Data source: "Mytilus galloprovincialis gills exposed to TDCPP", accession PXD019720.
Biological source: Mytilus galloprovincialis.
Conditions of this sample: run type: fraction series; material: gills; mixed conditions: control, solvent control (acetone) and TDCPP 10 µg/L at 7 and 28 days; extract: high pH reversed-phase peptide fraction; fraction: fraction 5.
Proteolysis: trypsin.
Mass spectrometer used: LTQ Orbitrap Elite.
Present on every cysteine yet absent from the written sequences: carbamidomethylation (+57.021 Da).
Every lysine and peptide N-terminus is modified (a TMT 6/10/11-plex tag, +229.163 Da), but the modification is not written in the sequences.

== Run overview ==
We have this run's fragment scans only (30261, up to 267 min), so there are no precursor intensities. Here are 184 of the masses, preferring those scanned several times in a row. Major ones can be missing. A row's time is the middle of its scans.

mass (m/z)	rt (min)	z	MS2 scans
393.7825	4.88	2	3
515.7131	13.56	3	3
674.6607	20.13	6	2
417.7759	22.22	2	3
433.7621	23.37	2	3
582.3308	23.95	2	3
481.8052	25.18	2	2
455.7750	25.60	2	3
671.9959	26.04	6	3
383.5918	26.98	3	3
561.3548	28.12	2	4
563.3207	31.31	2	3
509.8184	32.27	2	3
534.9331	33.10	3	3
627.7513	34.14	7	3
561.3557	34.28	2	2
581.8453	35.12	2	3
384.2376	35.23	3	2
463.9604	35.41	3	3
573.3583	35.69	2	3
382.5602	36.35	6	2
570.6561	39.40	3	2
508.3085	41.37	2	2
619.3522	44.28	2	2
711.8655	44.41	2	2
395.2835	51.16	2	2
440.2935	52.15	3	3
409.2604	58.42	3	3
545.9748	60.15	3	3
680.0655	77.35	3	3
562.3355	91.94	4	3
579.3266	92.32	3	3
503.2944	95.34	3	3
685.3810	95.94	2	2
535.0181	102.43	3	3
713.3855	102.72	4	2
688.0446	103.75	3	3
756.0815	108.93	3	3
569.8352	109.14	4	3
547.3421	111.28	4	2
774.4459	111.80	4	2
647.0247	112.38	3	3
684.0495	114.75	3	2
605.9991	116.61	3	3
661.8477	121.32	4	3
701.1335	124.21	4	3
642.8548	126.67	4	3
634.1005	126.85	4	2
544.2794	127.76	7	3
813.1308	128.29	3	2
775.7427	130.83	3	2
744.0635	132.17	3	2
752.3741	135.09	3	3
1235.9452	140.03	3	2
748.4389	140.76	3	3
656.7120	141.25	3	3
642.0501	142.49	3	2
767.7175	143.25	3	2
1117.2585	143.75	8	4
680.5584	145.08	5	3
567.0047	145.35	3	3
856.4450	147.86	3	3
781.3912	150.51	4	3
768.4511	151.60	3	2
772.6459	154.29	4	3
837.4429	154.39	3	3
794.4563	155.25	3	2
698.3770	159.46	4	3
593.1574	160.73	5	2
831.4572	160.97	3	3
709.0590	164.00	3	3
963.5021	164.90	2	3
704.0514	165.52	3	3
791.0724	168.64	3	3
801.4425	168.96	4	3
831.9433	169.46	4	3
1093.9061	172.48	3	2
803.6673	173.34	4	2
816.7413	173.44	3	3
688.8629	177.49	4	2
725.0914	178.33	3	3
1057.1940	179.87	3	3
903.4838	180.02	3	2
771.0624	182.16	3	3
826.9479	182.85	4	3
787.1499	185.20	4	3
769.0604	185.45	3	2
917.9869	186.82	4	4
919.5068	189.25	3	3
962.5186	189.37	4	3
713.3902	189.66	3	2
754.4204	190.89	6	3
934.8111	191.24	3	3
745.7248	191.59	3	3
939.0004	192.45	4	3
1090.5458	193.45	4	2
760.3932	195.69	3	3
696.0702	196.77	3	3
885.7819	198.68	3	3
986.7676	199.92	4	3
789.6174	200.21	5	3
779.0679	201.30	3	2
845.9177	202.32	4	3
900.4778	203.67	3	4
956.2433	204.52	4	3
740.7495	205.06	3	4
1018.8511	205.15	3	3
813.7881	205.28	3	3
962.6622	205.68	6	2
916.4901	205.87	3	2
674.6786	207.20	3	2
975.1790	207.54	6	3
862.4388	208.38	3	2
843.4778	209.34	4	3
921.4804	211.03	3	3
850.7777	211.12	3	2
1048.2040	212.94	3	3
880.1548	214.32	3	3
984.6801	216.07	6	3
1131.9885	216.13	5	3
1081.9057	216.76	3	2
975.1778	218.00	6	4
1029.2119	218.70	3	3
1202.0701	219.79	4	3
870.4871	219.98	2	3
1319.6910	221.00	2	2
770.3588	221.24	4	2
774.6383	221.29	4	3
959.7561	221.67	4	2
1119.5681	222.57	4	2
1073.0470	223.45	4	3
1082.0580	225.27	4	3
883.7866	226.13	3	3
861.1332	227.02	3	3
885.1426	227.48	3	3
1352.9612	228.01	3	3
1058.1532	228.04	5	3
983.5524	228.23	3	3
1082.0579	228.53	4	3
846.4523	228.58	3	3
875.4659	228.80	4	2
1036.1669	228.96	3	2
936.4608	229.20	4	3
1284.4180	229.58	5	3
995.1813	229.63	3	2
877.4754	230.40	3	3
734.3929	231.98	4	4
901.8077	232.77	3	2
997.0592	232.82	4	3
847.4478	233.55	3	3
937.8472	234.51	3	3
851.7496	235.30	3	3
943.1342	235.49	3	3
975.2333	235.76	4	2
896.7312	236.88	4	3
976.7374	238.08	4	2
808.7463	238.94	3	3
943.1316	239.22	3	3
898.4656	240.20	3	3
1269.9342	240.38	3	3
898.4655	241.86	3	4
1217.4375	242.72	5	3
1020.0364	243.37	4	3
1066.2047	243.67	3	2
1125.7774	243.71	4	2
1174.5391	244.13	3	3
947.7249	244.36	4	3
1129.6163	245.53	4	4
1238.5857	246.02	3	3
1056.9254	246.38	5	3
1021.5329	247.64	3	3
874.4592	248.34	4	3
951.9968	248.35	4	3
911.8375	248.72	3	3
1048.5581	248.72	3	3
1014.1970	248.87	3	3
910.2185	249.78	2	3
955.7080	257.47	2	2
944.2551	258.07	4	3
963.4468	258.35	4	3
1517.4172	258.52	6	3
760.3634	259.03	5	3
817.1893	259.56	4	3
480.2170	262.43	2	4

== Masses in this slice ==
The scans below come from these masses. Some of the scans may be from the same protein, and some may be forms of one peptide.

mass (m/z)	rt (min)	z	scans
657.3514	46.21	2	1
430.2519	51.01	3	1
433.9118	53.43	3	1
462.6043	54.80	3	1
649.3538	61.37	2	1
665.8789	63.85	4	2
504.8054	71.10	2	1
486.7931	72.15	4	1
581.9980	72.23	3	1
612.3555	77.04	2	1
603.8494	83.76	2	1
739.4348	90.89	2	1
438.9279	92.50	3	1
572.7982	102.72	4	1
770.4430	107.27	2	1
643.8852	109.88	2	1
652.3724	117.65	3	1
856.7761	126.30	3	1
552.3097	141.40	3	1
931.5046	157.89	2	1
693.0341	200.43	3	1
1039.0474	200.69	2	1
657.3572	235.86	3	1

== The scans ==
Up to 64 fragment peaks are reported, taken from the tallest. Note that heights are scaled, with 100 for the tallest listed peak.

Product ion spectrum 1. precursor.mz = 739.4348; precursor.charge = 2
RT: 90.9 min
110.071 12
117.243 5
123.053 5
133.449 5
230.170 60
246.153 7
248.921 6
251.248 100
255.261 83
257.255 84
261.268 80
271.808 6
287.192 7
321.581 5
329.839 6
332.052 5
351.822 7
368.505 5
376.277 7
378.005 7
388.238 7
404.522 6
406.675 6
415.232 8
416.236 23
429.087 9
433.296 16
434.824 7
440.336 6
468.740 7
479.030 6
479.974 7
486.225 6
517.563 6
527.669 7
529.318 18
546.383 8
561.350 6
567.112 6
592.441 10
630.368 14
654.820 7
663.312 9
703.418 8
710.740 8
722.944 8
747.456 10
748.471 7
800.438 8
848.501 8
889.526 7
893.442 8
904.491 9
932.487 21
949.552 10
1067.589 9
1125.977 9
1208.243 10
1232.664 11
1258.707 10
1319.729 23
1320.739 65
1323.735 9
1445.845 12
Likeliest peptide: GEITTSNLGK (0.99)
Protein: Nuclear pore complex protein Nup210 (MGAL_10B008439, A0A8B6F7I0)
Ion assignments: cleaved tag = 230.170 | b1 = 287.192 | y1 = 376.277 | a2 = 388.238 | b2 = 416.236 | y2 = 433.296 | b3 = 529.318 | y3 = 546.383 | b4 = 630.368 | y5 = 747.456 | b6-H2O = 800.438 | y6 = 848.501 | a7 = 904.491 | b7 = 932.487 | y7 = 949.552

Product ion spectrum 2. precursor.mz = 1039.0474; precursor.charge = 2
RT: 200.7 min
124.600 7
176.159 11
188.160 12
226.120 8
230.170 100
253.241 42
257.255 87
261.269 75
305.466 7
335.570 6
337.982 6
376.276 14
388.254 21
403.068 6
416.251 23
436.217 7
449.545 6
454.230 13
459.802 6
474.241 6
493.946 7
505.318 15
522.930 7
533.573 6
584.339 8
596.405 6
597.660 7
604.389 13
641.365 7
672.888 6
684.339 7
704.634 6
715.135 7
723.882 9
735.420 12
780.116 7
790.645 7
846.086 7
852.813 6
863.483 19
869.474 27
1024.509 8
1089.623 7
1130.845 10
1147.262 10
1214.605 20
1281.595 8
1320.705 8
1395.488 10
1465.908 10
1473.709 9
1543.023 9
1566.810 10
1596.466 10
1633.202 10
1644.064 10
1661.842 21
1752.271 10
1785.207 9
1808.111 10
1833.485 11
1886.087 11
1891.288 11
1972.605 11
Likeliest peptide: WPAGLDMVDQMVEK (0.99)
Protein: Uncharacterized protein (MGAL_10B081295, A0A8B6ET74)
Ion assignments: internal-PAG = 226.120 | cleaved tag = 230.170 | y1 = 376.276 | a1 = 388.254 | b1 = 416.251 | internal-PAGLD = 454.230 | y2 = 505.318 | b3 = 584.339 | y3 = 604.389 | b4 = 641.365 | y4 = 735.420 | y5 = 863.483 | b6 = 869.474 | b9 = 1214.605 | b11 = 1473.709 | y13 = 1661.842

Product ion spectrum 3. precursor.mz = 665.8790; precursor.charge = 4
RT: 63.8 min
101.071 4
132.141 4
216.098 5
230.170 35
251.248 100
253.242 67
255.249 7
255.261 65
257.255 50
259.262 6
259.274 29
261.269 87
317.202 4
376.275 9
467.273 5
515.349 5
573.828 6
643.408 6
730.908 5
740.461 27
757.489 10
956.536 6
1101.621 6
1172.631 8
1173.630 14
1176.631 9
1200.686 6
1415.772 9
Likeliest peptide: SGSKDVNVSQVQSEPQRK (0.90)
Protein: Ubiquinol-cytochrome c reductase iron-sulfur subunit (MGAL_10B082079, A0A8B6CGQ6)
Ion assignments: imm Q = 101.071 | cleaved tag = 230.170 | b1 = 317.202 | y1 = 376.275 | b5 2+ = 467.273 | y2-NH3 = 515.349 | b7 2+ = 573.828 | y3-NH3 = 643.408 | b10 2+ = 730.908 | y4-NH3 = 740.461 | y4 = 757.489 | y6-NH3 = 956.536 | y7 = 1101.621 | y8 = 1200.686 | y10 = 1415.772

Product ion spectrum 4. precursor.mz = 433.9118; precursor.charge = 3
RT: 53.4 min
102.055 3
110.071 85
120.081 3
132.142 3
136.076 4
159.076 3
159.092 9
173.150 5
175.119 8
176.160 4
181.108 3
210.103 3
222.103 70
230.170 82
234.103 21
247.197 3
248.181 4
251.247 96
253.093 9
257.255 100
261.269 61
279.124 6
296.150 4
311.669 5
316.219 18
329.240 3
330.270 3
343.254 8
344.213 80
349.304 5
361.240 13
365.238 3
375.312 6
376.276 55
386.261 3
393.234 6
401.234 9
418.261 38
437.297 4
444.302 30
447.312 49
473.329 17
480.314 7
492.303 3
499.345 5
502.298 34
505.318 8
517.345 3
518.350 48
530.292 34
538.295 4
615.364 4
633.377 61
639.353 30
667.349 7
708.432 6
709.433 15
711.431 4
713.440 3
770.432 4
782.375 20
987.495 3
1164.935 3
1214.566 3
Likeliest peptide: NWHDAAK (0.99)
Protein: Perlucin-like protein (P86854)
Ion assignments: imm H = 110.071 | imm W = 159.092 | cleaved tag = 230.170 | internal-HD = 253.093 | a1 = 316.219 | b1 = 344.213 | y1 = 376.276 | y2 = 447.312 | a2 = 502.298 | y3 = 518.350 | b2 = 530.292 | y4-H2O = 615.364 | y4 = 633.377 | a3 = 639.353 | b3 = 667.349 | y5 = 770.432 | b4 = 782.375

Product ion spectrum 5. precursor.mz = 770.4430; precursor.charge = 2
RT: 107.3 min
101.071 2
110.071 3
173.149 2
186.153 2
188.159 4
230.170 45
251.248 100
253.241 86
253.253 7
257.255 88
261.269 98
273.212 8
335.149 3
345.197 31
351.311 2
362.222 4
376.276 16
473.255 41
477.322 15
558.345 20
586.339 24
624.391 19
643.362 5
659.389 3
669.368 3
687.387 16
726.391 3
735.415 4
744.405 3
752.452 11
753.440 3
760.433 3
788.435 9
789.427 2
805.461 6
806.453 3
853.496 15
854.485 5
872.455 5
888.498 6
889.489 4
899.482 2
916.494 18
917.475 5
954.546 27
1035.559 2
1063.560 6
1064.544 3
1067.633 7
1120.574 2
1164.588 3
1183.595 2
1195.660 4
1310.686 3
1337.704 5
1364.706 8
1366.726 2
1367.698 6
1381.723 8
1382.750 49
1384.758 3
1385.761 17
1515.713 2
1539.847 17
Likeliest peptide: DQITTQFTK (0.99)
Protein: Calcyclin-binding protein (MGAL_10B089095, A0A8B6CEY4)
Ion assignments: imm Q = 101.071 | cleaved tag = 230.170 | b1 = 345.197 | y1 = 376.276 | b2 = 473.255 | y2 = 477.322 | a3 = 558.345 | b3 = 586.339 | y3 = 624.391 | a4 = 659.389 | b4 = 687.387 | y4 = 752.452 | b5 = 788.435 | y5 = 853.496 | a6 = 888.498 | b6 = 916.494 | y6 = 954.546 | a7 = 1035.559 | b7 = 1063.560 | y7 = 1067.633

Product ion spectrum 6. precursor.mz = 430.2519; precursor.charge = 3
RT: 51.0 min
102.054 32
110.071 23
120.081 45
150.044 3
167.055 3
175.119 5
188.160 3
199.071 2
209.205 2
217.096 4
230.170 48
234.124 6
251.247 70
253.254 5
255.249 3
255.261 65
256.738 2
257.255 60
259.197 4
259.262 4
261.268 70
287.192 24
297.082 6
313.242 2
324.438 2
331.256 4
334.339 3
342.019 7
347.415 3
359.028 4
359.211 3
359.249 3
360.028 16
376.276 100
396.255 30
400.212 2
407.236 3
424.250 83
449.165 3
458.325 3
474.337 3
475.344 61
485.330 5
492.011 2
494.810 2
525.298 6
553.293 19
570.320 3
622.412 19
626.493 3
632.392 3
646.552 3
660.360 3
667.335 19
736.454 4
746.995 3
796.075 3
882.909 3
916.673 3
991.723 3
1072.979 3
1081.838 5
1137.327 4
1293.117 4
Likeliest peptide: not identified

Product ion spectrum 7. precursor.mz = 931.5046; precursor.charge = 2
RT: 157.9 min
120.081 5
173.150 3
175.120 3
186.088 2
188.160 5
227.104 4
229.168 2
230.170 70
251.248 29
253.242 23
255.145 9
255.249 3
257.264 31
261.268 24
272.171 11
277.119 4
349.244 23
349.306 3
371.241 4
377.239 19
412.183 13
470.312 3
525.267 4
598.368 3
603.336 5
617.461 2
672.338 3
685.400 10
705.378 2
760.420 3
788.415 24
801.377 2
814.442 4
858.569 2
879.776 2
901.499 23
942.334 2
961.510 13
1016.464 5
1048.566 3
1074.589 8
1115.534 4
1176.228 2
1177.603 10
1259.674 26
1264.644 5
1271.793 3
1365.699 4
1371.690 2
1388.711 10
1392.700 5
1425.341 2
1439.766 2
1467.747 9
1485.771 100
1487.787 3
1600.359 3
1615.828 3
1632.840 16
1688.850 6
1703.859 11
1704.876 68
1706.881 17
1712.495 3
Likeliest peptide: FPEGQIFESQVVPR (0.99)
Protein: Ig-like domain-containing protein (MGAL_10B015536, A0A8B6GLX4)
Ion assignments: imm F = 120.081 | y1 = 175.120 | internal-GQ = 186.088 | internal-PE = 227.104 | cleaved tag = 230.170 | y2-NH3 = 255.145 | y2 = 272.171 | internal-FE = 277.119 | a1 = 349.244 | y3 = 371.241 | b1 = 377.239 | internal-PEGQ = 412.183 | y4 = 470.312 | internal-PEGQI = 525.267 | y5 = 598.368 | b3 = 603.336 | internal-PEGQIF = 672.338 | y6 = 685.400 | a5 = 760.420 | b5 = 788.415 | y7 = 814.442 | b6 = 901.499 | y8 = 961.510 | b7 = 1048.566 | y9 = 1074.589 | b8 = 1177.603 | y11 = 1259.674 | b9 = 1264.644 | y12-NH3 = 1371.690 | y12 = 1388.711 | b10 = 1392.700 | y13 = 1485.771

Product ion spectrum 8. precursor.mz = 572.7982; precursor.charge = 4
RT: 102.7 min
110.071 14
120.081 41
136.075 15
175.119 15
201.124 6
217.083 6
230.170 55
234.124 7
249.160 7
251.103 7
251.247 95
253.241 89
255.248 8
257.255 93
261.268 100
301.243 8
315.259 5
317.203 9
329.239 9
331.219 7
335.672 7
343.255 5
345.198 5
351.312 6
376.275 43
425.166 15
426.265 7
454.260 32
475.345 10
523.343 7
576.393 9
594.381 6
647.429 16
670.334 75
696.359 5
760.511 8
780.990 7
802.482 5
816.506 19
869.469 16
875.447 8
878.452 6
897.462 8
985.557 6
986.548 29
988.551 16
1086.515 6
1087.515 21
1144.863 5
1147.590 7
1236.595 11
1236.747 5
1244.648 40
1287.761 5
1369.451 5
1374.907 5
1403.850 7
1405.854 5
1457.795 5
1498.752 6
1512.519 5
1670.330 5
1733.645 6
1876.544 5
Likeliest peptide: SHTDINFPDYSSYKR (0.99)
Protein: Ubiquinol-cytochrome c reductase iron-sulfur subunit (MGAL_10B082079, A0A8B6CGQ6)
Ion assignments: imm H = 110.071 | imm F = 120.081 | imm Y = 136.075 | y1 = 175.119 | cleaved tag = 230.170 | b1 = 317.203 | b4 2+ = 335.672 | a2 = 426.265 | b2 = 454.260 | b4 = 670.334 | y9 2+ = 696.359 | a6 = 869.469 | b6 = 897.462 | y7 = 1147.590 | y8 = 1244.648

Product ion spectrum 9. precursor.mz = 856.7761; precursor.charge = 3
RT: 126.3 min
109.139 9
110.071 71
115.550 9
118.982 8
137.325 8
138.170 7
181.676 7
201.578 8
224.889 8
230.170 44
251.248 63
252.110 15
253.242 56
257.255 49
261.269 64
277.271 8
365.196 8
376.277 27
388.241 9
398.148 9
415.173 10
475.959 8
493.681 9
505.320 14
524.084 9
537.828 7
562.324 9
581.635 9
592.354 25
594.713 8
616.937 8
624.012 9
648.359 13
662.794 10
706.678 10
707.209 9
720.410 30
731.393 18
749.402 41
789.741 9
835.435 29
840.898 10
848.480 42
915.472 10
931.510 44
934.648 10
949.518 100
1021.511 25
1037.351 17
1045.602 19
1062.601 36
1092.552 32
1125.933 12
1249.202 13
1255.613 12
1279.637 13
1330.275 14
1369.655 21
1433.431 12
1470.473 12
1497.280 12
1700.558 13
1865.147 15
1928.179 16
Likeliest peptide: TGPYTVTIHNYAWDQSEK (0.99)
Protein: Calcyclin-binding protein (MGAL_10B089095, A0A8B6CEY4)
Ion assignments: imm H = 110.071 | cleaved tag = 230.170 | internal-HN = 252.110 | internal-IHN = 365.196 | y1 = 376.277 | b2 = 388.241 | internal-HNY = 415.173 | y2 = 505.320 | y3 = 592.354 | b4 = 648.359 | y4 = 720.410 | b5-H2O = 731.393 | b5 = 749.402 | y5 = 835.435 | b6 = 848.480 | b7-H2O = 931.510 | b7 = 949.518 | y6 = 1021.511 | b8 = 1062.601 | y7 = 1092.552 | y8 = 1255.613 | y9 = 1369.655

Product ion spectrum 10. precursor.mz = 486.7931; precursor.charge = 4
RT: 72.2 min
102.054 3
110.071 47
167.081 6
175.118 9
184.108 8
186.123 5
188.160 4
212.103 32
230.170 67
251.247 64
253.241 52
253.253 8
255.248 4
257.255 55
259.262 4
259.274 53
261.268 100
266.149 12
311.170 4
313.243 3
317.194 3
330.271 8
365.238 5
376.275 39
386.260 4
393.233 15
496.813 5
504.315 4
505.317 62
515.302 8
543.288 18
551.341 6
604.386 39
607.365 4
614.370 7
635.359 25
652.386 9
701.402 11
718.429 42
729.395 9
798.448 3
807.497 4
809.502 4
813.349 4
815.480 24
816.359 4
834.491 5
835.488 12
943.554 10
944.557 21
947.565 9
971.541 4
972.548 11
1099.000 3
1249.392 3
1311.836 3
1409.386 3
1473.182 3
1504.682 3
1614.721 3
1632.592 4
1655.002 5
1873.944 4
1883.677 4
Likeliest peptide: YLEKHPNVEK (0.99)
Protein: cystathionine gamma-lyase (AM593_02859, A0A3L5TR45)
Ion assignments: imm E = 102.054 | imm H = 110.071 | cleaved tag = 230.170 | internal-PNV = 311.170 | a1 = 365.238 | y1 = 376.275 | b1 = 393.233 | b4 2+ = 496.813 | y2 = 505.317 | y3 = 604.386 | a3 = 607.365 | b3 = 635.359 | y4-NH3 = 701.402 | y4 = 718.429 | y5-NH3 = 798.448 | y5 = 815.480

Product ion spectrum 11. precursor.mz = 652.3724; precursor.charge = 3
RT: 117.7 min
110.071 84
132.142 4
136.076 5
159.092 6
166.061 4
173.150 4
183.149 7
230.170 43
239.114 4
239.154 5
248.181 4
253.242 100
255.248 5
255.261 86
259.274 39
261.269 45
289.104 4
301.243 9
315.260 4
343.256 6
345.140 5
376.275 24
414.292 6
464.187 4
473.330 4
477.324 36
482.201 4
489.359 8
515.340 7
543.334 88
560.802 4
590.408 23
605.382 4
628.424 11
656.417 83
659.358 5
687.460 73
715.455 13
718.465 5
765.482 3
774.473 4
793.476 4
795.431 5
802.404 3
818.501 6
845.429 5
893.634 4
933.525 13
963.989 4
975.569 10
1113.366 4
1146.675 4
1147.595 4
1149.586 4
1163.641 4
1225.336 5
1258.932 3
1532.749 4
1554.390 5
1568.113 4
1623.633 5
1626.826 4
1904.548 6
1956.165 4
Likeliest peptide: IAEIHTQDMPLTK (0.99)
Protein: Choline/ethanolamine kinase (MGAL_10B042037, A0A8B6DRE9)
Ion assignments: imm H = 110.071 | cleaved tag = 230.170 | internal-HT = 239.114 | a1 = 315.260 | b1 = 343.256 | internal-TQD = 345.140 | y1 = 376.275 | b2 = 414.292 | y2 = 477.324 | internal-HTQD = 482.201 | a3 = 515.340 | b3 = 543.334 | y3 = 590.408 | a4 = 628.424 | b4 = 656.417 | y4 = 687.460 | a5 = 765.482 | b5 = 793.476 | y5 = 818.501 | y6 = 933.525

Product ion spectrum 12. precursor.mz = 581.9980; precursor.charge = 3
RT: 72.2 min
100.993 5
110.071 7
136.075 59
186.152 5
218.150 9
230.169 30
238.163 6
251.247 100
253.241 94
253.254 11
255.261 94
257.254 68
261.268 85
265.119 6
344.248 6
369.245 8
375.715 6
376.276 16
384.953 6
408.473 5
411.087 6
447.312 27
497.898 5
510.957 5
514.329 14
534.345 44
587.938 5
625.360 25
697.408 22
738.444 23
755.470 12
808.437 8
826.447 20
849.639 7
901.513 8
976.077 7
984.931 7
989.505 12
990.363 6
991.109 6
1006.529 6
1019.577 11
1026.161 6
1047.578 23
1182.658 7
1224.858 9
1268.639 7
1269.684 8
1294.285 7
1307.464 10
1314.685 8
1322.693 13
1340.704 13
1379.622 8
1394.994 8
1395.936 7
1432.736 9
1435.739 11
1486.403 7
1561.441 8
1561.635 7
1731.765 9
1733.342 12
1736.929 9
Likeliest peptide: RQQLYEYSAK (0.99)
Protein: Uncharacterized protein (MGAL_10B091382, A0A8B6CJU8)
Ion assignments: imm Y = 136.075 | cleaved tag = 230.169 | y1 = 376.276 | y2 = 447.312 | b2 = 514.329 | y3 = 534.345 | b3-NH3 = 625.360 | y4 = 697.408 | b4-NH3 = 738.444 | b4 = 755.470 | y5-H2O = 808.437 | y5 = 826.447 | b5-NH3 = 901.513 | y6 = 989.505 | a6 = 1019.577 | b6 = 1047.578 | y9-H2O = 1340.704

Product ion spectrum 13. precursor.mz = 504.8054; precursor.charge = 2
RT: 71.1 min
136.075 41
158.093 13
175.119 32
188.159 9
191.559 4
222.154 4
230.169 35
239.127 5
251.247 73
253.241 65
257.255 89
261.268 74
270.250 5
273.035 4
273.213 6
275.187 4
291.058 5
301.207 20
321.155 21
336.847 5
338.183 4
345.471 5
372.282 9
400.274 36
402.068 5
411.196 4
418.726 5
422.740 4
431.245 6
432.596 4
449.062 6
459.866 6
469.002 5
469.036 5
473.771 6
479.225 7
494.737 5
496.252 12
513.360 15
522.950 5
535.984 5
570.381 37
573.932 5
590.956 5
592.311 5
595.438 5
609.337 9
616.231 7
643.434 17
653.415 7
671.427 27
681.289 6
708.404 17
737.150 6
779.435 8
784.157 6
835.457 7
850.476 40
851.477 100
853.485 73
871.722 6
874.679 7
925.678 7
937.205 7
Likeliest peptide: AVIGTYR (0.98)
Protein: Ig-like domain-containing protein (MGAL_10B015536, A0A8B6GLX4)
Ion assignments: imm Y = 136.075 | y1-NH3 = 158.093 | y1 = 175.119 | cleaved tag = 230.169 | a1 = 273.213 | b1 = 301.207 | y2-NH3 = 321.155 | y2 = 338.183 | a2 = 372.282 | b2 = 400.274 | y4-NH3 = 479.225 | y4 = 496.252 | b3 = 513.360 | b4 = 570.381 | y5-NH3 = 592.311 | y5 = 609.337 | a5 = 643.434 | b5-H2O = 653.415 | b5 = 671.427 | y6 = 708.404

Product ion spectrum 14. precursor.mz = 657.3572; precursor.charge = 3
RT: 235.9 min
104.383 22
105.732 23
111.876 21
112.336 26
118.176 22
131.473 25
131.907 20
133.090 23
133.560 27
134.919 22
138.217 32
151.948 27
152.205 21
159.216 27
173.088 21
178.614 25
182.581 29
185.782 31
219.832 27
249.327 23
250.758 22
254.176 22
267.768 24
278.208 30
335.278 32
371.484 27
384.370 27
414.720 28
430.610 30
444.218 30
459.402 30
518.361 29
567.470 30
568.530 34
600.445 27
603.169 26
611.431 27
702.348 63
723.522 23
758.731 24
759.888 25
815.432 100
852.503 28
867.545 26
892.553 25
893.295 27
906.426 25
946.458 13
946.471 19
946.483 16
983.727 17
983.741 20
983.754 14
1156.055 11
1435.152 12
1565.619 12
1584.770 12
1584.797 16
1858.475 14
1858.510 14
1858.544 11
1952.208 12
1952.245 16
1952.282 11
Likeliest peptide: ELDDLMATLSEFK (0.55)
Protein: LIM zinc-binding domain-containing protein (MGAL_10B092248A, A0A8B6FBW2), if the peptide is right
Ion assignments: b4 = 702.348 | b5 = 815.432 | y5 = 852.503 | b6 = 946.471

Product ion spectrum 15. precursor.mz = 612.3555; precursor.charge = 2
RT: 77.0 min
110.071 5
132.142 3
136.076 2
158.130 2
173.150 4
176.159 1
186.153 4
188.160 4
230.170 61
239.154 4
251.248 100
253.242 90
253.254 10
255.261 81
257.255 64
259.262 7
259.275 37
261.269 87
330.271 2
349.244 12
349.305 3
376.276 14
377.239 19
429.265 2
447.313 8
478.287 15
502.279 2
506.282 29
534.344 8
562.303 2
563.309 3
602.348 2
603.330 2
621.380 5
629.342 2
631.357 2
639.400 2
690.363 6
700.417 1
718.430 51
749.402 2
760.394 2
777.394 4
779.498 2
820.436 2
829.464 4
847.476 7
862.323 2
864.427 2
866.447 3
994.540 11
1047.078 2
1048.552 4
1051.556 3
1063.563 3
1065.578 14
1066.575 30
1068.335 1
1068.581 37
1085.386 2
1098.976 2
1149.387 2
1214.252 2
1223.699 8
Likeliest peptide: FEPSSAK (0.99)
Protein: Uncharacterized protein (MGAL_10B026103, A0A8B6G582)
Ion assignments: cleaved tag = 230.170 | a1 = 349.244 | y1 = 376.276 | b1 = 377.239 | y2 = 447.313 | a2 = 478.287 | b2 = 506.282 | y3 = 534.344 | b3 = 603.330 | y4 = 621.380 | b4 = 690.363 | y5-H2O = 700.417 | y5 = 718.430 | a5 = 749.402 | b5 = 777.394 | y6-H2O = 829.464 | y6 = 847.476 | precursor = 1223.699

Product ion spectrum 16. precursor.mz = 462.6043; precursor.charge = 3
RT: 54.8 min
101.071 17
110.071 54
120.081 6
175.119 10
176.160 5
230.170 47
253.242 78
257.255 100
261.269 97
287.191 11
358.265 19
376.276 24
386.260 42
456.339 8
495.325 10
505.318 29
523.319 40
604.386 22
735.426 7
Likeliest peptide: GVHQMVEK (0.99)
Protein: C-type lectin domain-containing protein (AM593_07772, A0A3L5TUB3)
Ion assignments: imm Q = 101.071 | imm H = 110.071 | cleaved tag = 230.170 | b1 = 287.191 | a2 = 358.265 | y1 = 376.276 | b2 = 386.260 | a3 = 495.325 | y2 = 505.318 | b3 = 523.319 | y3 = 604.386 | y4 = 735.426

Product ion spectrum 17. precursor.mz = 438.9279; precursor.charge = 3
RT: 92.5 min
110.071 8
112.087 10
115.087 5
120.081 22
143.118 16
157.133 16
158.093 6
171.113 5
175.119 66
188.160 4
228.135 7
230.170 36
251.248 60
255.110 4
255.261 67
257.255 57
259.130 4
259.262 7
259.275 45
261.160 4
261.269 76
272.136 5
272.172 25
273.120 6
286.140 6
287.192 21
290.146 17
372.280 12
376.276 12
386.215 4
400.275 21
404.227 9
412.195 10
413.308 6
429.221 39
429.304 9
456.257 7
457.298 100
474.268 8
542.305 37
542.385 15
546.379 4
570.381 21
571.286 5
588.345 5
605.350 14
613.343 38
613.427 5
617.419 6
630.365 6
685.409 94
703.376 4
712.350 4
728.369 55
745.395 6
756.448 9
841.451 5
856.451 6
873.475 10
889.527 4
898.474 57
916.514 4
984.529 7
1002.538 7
Likeliest peptide: GLGLDAIRDR (0.99)
Protein: ADP-ribosylation factor-like protein 3 (MGAL_10B044394, A0A8B6ELF4)
Ion assignments: imm R-NH3 = 112.087 | internal-LG-CO = 143.118 | y1-NH3 = 158.093 | internal-LG = 171.113 | y1 = 175.119 | cleaved tag = 230.170 | y2-H2O = 272.136 | y2-NH3 = 273.120 | internal-GLD = 286.140 | b1 = 287.192 | y2 = 290.146 | a2 = 372.280 | b2 = 400.275 | y3-NH3 = 429.221 | a3 = 429.304 | internal-DAIR = 456.257 | b3 = 457.298 | y4-NH3 = 542.305 | a4 = 542.385 | b4 = 570.381 | y5-NH3 = 613.343 | y5 = 630.365 | b5 = 685.409 | y6-NH3 = 728.369 | y6 = 745.395 | b6 = 756.448 | y7-NH3 = 841.451 | y8-NH3 = 898.474

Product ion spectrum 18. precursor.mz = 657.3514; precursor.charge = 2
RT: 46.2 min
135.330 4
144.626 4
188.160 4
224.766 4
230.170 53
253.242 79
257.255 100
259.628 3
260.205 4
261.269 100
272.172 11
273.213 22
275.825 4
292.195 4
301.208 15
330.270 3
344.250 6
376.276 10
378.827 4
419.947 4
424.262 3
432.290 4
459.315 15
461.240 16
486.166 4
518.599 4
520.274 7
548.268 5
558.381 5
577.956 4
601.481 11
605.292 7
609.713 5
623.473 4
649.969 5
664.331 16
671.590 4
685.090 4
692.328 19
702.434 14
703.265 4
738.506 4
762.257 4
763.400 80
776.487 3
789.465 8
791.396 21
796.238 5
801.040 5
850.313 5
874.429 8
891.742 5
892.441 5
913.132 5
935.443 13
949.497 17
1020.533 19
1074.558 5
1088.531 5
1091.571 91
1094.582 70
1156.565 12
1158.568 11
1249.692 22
Likeliest peptide: ACSGSVM[+15.9949]K (0.90)
Protein: EGF-like domain-containing protein (MGAL_10B061078, A0A8B6FHI8)
Ion assignments: cleaved tag = 230.170 | a1 = 273.213 | b1 = 301.208 | y1 = 376.276 | y2-CH4SO = 459.315 | b2 = 461.240 | a3 = 520.274 | b3 = 548.268 | y3-CH4SO = 558.381 | b4 = 605.292 | a5 = 664.331 | b5 = 692.328 | y5-CH4SO = 702.434 | a6 = 763.400 | y6-CH4SO = 789.465 | b6 = 791.396 | b7-CH4SO = 874.429 | y7-CH4SO = 949.497

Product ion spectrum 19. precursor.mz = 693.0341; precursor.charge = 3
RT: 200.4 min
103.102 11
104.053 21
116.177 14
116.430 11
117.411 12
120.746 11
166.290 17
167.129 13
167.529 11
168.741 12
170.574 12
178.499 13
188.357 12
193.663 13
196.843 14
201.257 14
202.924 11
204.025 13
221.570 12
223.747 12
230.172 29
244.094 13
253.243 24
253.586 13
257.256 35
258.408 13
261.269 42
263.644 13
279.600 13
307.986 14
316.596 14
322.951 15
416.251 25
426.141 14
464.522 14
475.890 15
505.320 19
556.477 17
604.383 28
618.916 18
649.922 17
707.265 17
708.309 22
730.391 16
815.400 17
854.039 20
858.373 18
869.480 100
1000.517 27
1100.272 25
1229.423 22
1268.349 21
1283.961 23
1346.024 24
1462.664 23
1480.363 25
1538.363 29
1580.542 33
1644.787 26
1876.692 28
Same neutral mass as scan 2, at another charge and at about the same time. Shared peaks include scan 2's b1, b6, y2 and y3.
Likeliest peptide: WPAGLDMVDQMVEK (0.90)
Protein: Uncharacterized protein (MGAL_10B081295, A0A8B6ET74)
Ion assignments: imm M = 104.053 | cleaved tag = 230.172 | b1 = 416.251 | y2 = 505.320 | y3 = 604.383 | b6 = 869.480 | b7 = 1000.517

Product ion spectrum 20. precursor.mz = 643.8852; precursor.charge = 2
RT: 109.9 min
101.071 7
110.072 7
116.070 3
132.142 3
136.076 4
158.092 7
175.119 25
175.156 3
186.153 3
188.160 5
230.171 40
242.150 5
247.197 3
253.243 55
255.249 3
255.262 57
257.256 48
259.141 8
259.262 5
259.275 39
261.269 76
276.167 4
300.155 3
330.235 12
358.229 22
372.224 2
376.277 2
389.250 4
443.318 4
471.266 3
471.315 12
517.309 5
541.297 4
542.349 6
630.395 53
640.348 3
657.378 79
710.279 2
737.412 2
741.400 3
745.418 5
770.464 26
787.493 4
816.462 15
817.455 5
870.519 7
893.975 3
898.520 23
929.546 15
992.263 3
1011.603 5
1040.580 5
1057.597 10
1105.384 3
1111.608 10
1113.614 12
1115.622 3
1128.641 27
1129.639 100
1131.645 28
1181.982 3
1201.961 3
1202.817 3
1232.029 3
Likeliest peptide: QIADIQLTR (0.99)
Protein: NAD(P)H oxidase (H2O2-forming) (MGAL_10B003361, A0A8B6EV54)
Ion assignments: imm Q = 101.071 | y1-NH3 = 158.092 | y1 = 175.119 | cleaved tag = 230.171 | y2-NH3 = 259.141 | y2 = 276.167 | internal-IAD = 300.155 | a1 = 330.235 | b1 = 358.229 | y3-NH3 = 372.224 | y3 = 389.250 | a2 = 443.318 | b2 = 471.315 | y4 = 517.309 | b3 = 542.349 | y5 = 630.395 | b4-NH3 = 640.348 | b4 = 657.378 | y6 = 745.418 | b5 = 770.464 | y7 = 816.462 | b6 = 898.520 | y8 = 929.546 | b7 = 1011.603

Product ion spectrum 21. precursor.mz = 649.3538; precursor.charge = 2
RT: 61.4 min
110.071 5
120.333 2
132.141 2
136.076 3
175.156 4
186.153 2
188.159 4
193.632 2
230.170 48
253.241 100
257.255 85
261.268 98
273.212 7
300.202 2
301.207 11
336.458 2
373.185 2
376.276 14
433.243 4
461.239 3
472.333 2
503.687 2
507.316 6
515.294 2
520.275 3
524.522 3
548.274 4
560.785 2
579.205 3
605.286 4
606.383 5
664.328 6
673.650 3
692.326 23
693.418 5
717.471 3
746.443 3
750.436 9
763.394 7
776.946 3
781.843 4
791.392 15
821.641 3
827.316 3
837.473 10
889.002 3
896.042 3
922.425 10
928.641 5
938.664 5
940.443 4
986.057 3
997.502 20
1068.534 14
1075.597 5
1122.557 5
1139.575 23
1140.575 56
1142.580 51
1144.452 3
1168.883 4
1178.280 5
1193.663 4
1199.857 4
Against scan 18, this peptide measures about 16.00 Da lighter. Shared peaks include that scan's b1, b2, b3, b4, b5, b6 and y1.
Likeliest peptide: ACSGSVMK (0.99)
Protein: EGF-like domain-containing protein (MGAL_10B061078, A0A8B6FHI8)
Ion assignments: cleaved tag = 230.170 | a1 = 273.212 | b1 = 301.207 | y1 = 376.276 | a2 = 433.243 | b2 = 461.239 | y2 = 507.316 | a3 = 520.275 | b3 = 548.274 | b4 = 605.286 | y3 = 606.383 | a5 = 664.328 | b5 = 692.326 | y4 = 693.418 | y5 = 750.436 | a6 = 763.394 | b6 = 791.392 | y6 = 837.473 | b7 = 922.425 | y7 = 997.502

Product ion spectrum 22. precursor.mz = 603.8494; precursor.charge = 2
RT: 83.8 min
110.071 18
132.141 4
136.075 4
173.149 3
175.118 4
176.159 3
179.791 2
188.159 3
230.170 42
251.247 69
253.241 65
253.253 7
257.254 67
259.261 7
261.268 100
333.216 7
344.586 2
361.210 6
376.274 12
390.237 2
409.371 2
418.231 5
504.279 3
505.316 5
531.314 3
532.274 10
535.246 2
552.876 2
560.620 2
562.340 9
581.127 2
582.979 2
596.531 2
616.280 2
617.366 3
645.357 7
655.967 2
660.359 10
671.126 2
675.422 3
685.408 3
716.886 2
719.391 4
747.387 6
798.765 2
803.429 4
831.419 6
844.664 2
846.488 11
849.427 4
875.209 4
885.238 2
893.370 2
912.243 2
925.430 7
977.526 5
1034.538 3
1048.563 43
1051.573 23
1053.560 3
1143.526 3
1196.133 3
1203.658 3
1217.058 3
Likeliest peptide: MGNLGEK (0.90)
Protein: Uncharacterized protein (MGAL_10B003980, A0A8B6EQN5)
Ion assignments: cleaved tag = 230.170 | a1 = 333.216 | b1 = 361.210 | y1 = 376.274 | a2 = 390.237 | b2 = 418.231 | a3 = 504.279 | y2 = 505.316 | b3 = 532.274 | y3 = 562.340 | a4 = 617.366 | b4 = 645.357 | y4 = 675.422 | a6 = 803.429 | b6 = 831.419 | y6 = 846.488

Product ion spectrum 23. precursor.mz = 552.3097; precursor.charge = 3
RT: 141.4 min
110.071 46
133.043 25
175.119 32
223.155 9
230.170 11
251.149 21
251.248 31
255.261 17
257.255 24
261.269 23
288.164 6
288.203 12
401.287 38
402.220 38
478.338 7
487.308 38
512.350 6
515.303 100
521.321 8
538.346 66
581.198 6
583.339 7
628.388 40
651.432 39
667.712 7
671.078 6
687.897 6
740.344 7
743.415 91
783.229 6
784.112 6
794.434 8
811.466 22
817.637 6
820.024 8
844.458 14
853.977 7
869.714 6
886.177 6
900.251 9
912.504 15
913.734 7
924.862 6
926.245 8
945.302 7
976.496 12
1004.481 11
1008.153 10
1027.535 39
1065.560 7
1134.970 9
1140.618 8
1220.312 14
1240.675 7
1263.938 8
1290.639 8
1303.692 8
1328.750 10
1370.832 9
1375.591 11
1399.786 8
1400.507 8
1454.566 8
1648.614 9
Likeliest peptide: DGILDTCLHLIR (0.99)
Protein: protein-glutamine gamma-glutamyltransferase (MGAL_10B067886, A0A8B6FD26)
Ion assignments: imm H = 110.071 | imm C(cam) = 133.043 | y1 = 175.119 | internal-LH-CO = 223.155 | cleaved tag = 230.170 | internal-LH = 251.149 | y2 = 288.203 | y3 = 401.287 | b2 = 402.220 | a3 = 487.308 | b3 = 515.303 | y4-NH3 = 521.321 | y4 = 538.346 | b4 = 628.388 | y5 = 651.432 | b5 = 743.415 | y6-NH3 = 794.434 | y6 = 811.466 | b6 = 844.458 | y7 = 912.504 | y8 = 1027.535 | y9 = 1140.618

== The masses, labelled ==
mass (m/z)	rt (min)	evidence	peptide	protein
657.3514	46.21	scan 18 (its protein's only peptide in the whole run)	ACSGSVM[+15.9949]K	EGF-like domain-containing protein (A0A8B6FHI8) (rests on one peptide)
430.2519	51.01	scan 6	no label	-
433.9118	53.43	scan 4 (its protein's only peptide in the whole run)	NWHDAAK	Perlucin-like protein (P86854) (rests on one peptide)
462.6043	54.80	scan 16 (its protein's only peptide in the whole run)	GVHQMVEK	C-type lectin domain-containing protein (A0A3L5TUB3) (rests on one peptide)
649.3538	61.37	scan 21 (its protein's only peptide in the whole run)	ACSGSVMK	EGF-like domain-containing protein (A0A8B6FHI8) (rests on one peptide)
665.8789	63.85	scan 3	SGSKDVNVSQVQSEPQRK	Ubiquinol-cytochrome c reductase iron-sulfur subunit (A0A8B6CGQ6)
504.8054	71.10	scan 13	AVIGTYR	Ig-like domain-containing protein (A0A8B6GLX4)
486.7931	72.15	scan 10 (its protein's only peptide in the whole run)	YLEKHPNVEK	cystathionine gamma-lyase (A0A3L5TR45) (rests on one peptide)
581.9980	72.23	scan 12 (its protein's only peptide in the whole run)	RQQLYEYSAK	Uncharacterized protein (A0A8B6CJU8) (rests on one peptide)
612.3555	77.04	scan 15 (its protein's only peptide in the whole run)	FEPSSAK	Uncharacterized protein (A0A8B6G582) (rests on one peptide)
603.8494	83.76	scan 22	MGNLGEK	Uncharacterized protein (A0A8B6EQN5)
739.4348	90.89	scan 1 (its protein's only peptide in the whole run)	GEITTSNLGK	Nuclear pore complex protein Nup210 (A0A8B6F7I0) (rests on one peptide)
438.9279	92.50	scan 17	GLGLDAIRDR	ADP-ribosylation factor-like protein 3 (A0A8B6ELF4)
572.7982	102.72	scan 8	SHTDINFPDYSSYKR	Ubiquinol-cytochrome c reductase iron-sulfur subunit (A0A8B6CGQ6)
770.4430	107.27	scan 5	DQITTQFTK	Calcyclin-binding protein (A0A8B6CEY4)
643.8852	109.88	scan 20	QIADIQLTR	NAD(P)H oxidase (H2O2-forming) (A0A8B6EV54)
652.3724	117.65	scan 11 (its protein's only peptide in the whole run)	IAEIHTQDMPLTK	Choline/ethanolamine kinase (A0A8B6DRE9) (rests on one peptide)
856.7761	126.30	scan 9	TGPYTVTIHNYAWDQSEK	Calcyclin-binding protein (A0A8B6CEY4)
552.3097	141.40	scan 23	DGILDTCLHLIR	protein-glutamine gamma-glutamyltransferase (A0A8B6FD26)
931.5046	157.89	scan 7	FPEGQIFESQVVPR	Ig-like domain-containing protein (A0A8B6GLX4)
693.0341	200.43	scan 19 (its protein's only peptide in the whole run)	WPAGLDMVDQMVEK	Uncharacterized protein (A0A8B6ET74) (rests on one peptide)
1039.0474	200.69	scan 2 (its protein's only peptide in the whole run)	WPAGLDMVDQMVEK	Uncharacterized protein (A0A8B6ET74) (rests on one peptide)
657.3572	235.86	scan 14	ELDDLMATLSEFK (uncertain)	LIM zinc-binding domain-containing protein (A0A8B6FBW2), if the peptide is right

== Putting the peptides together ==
- Scans 3 and 8: 2 peptides of Ubiquinol-cytochrome c reductase iron-sulfur subunit (MGAL_10B082079, A0A8B6CGQ6). These scans cover residues 122-154 of its 317 residues.
- Scans 5 and 9: 2 peptides of Calcyclin-binding protein (MGAL_10B089095, A0A8B6CEY4). These scans cover residues 67-84 and 101-109 of its 224 residues.
- Scans 7 and 13: 2 peptides of Ig-like domain-containing protein (MGAL_10B015536, A0A8B6GLX4). These scans cover residues 222-235 and 420-426 of its 588 residues.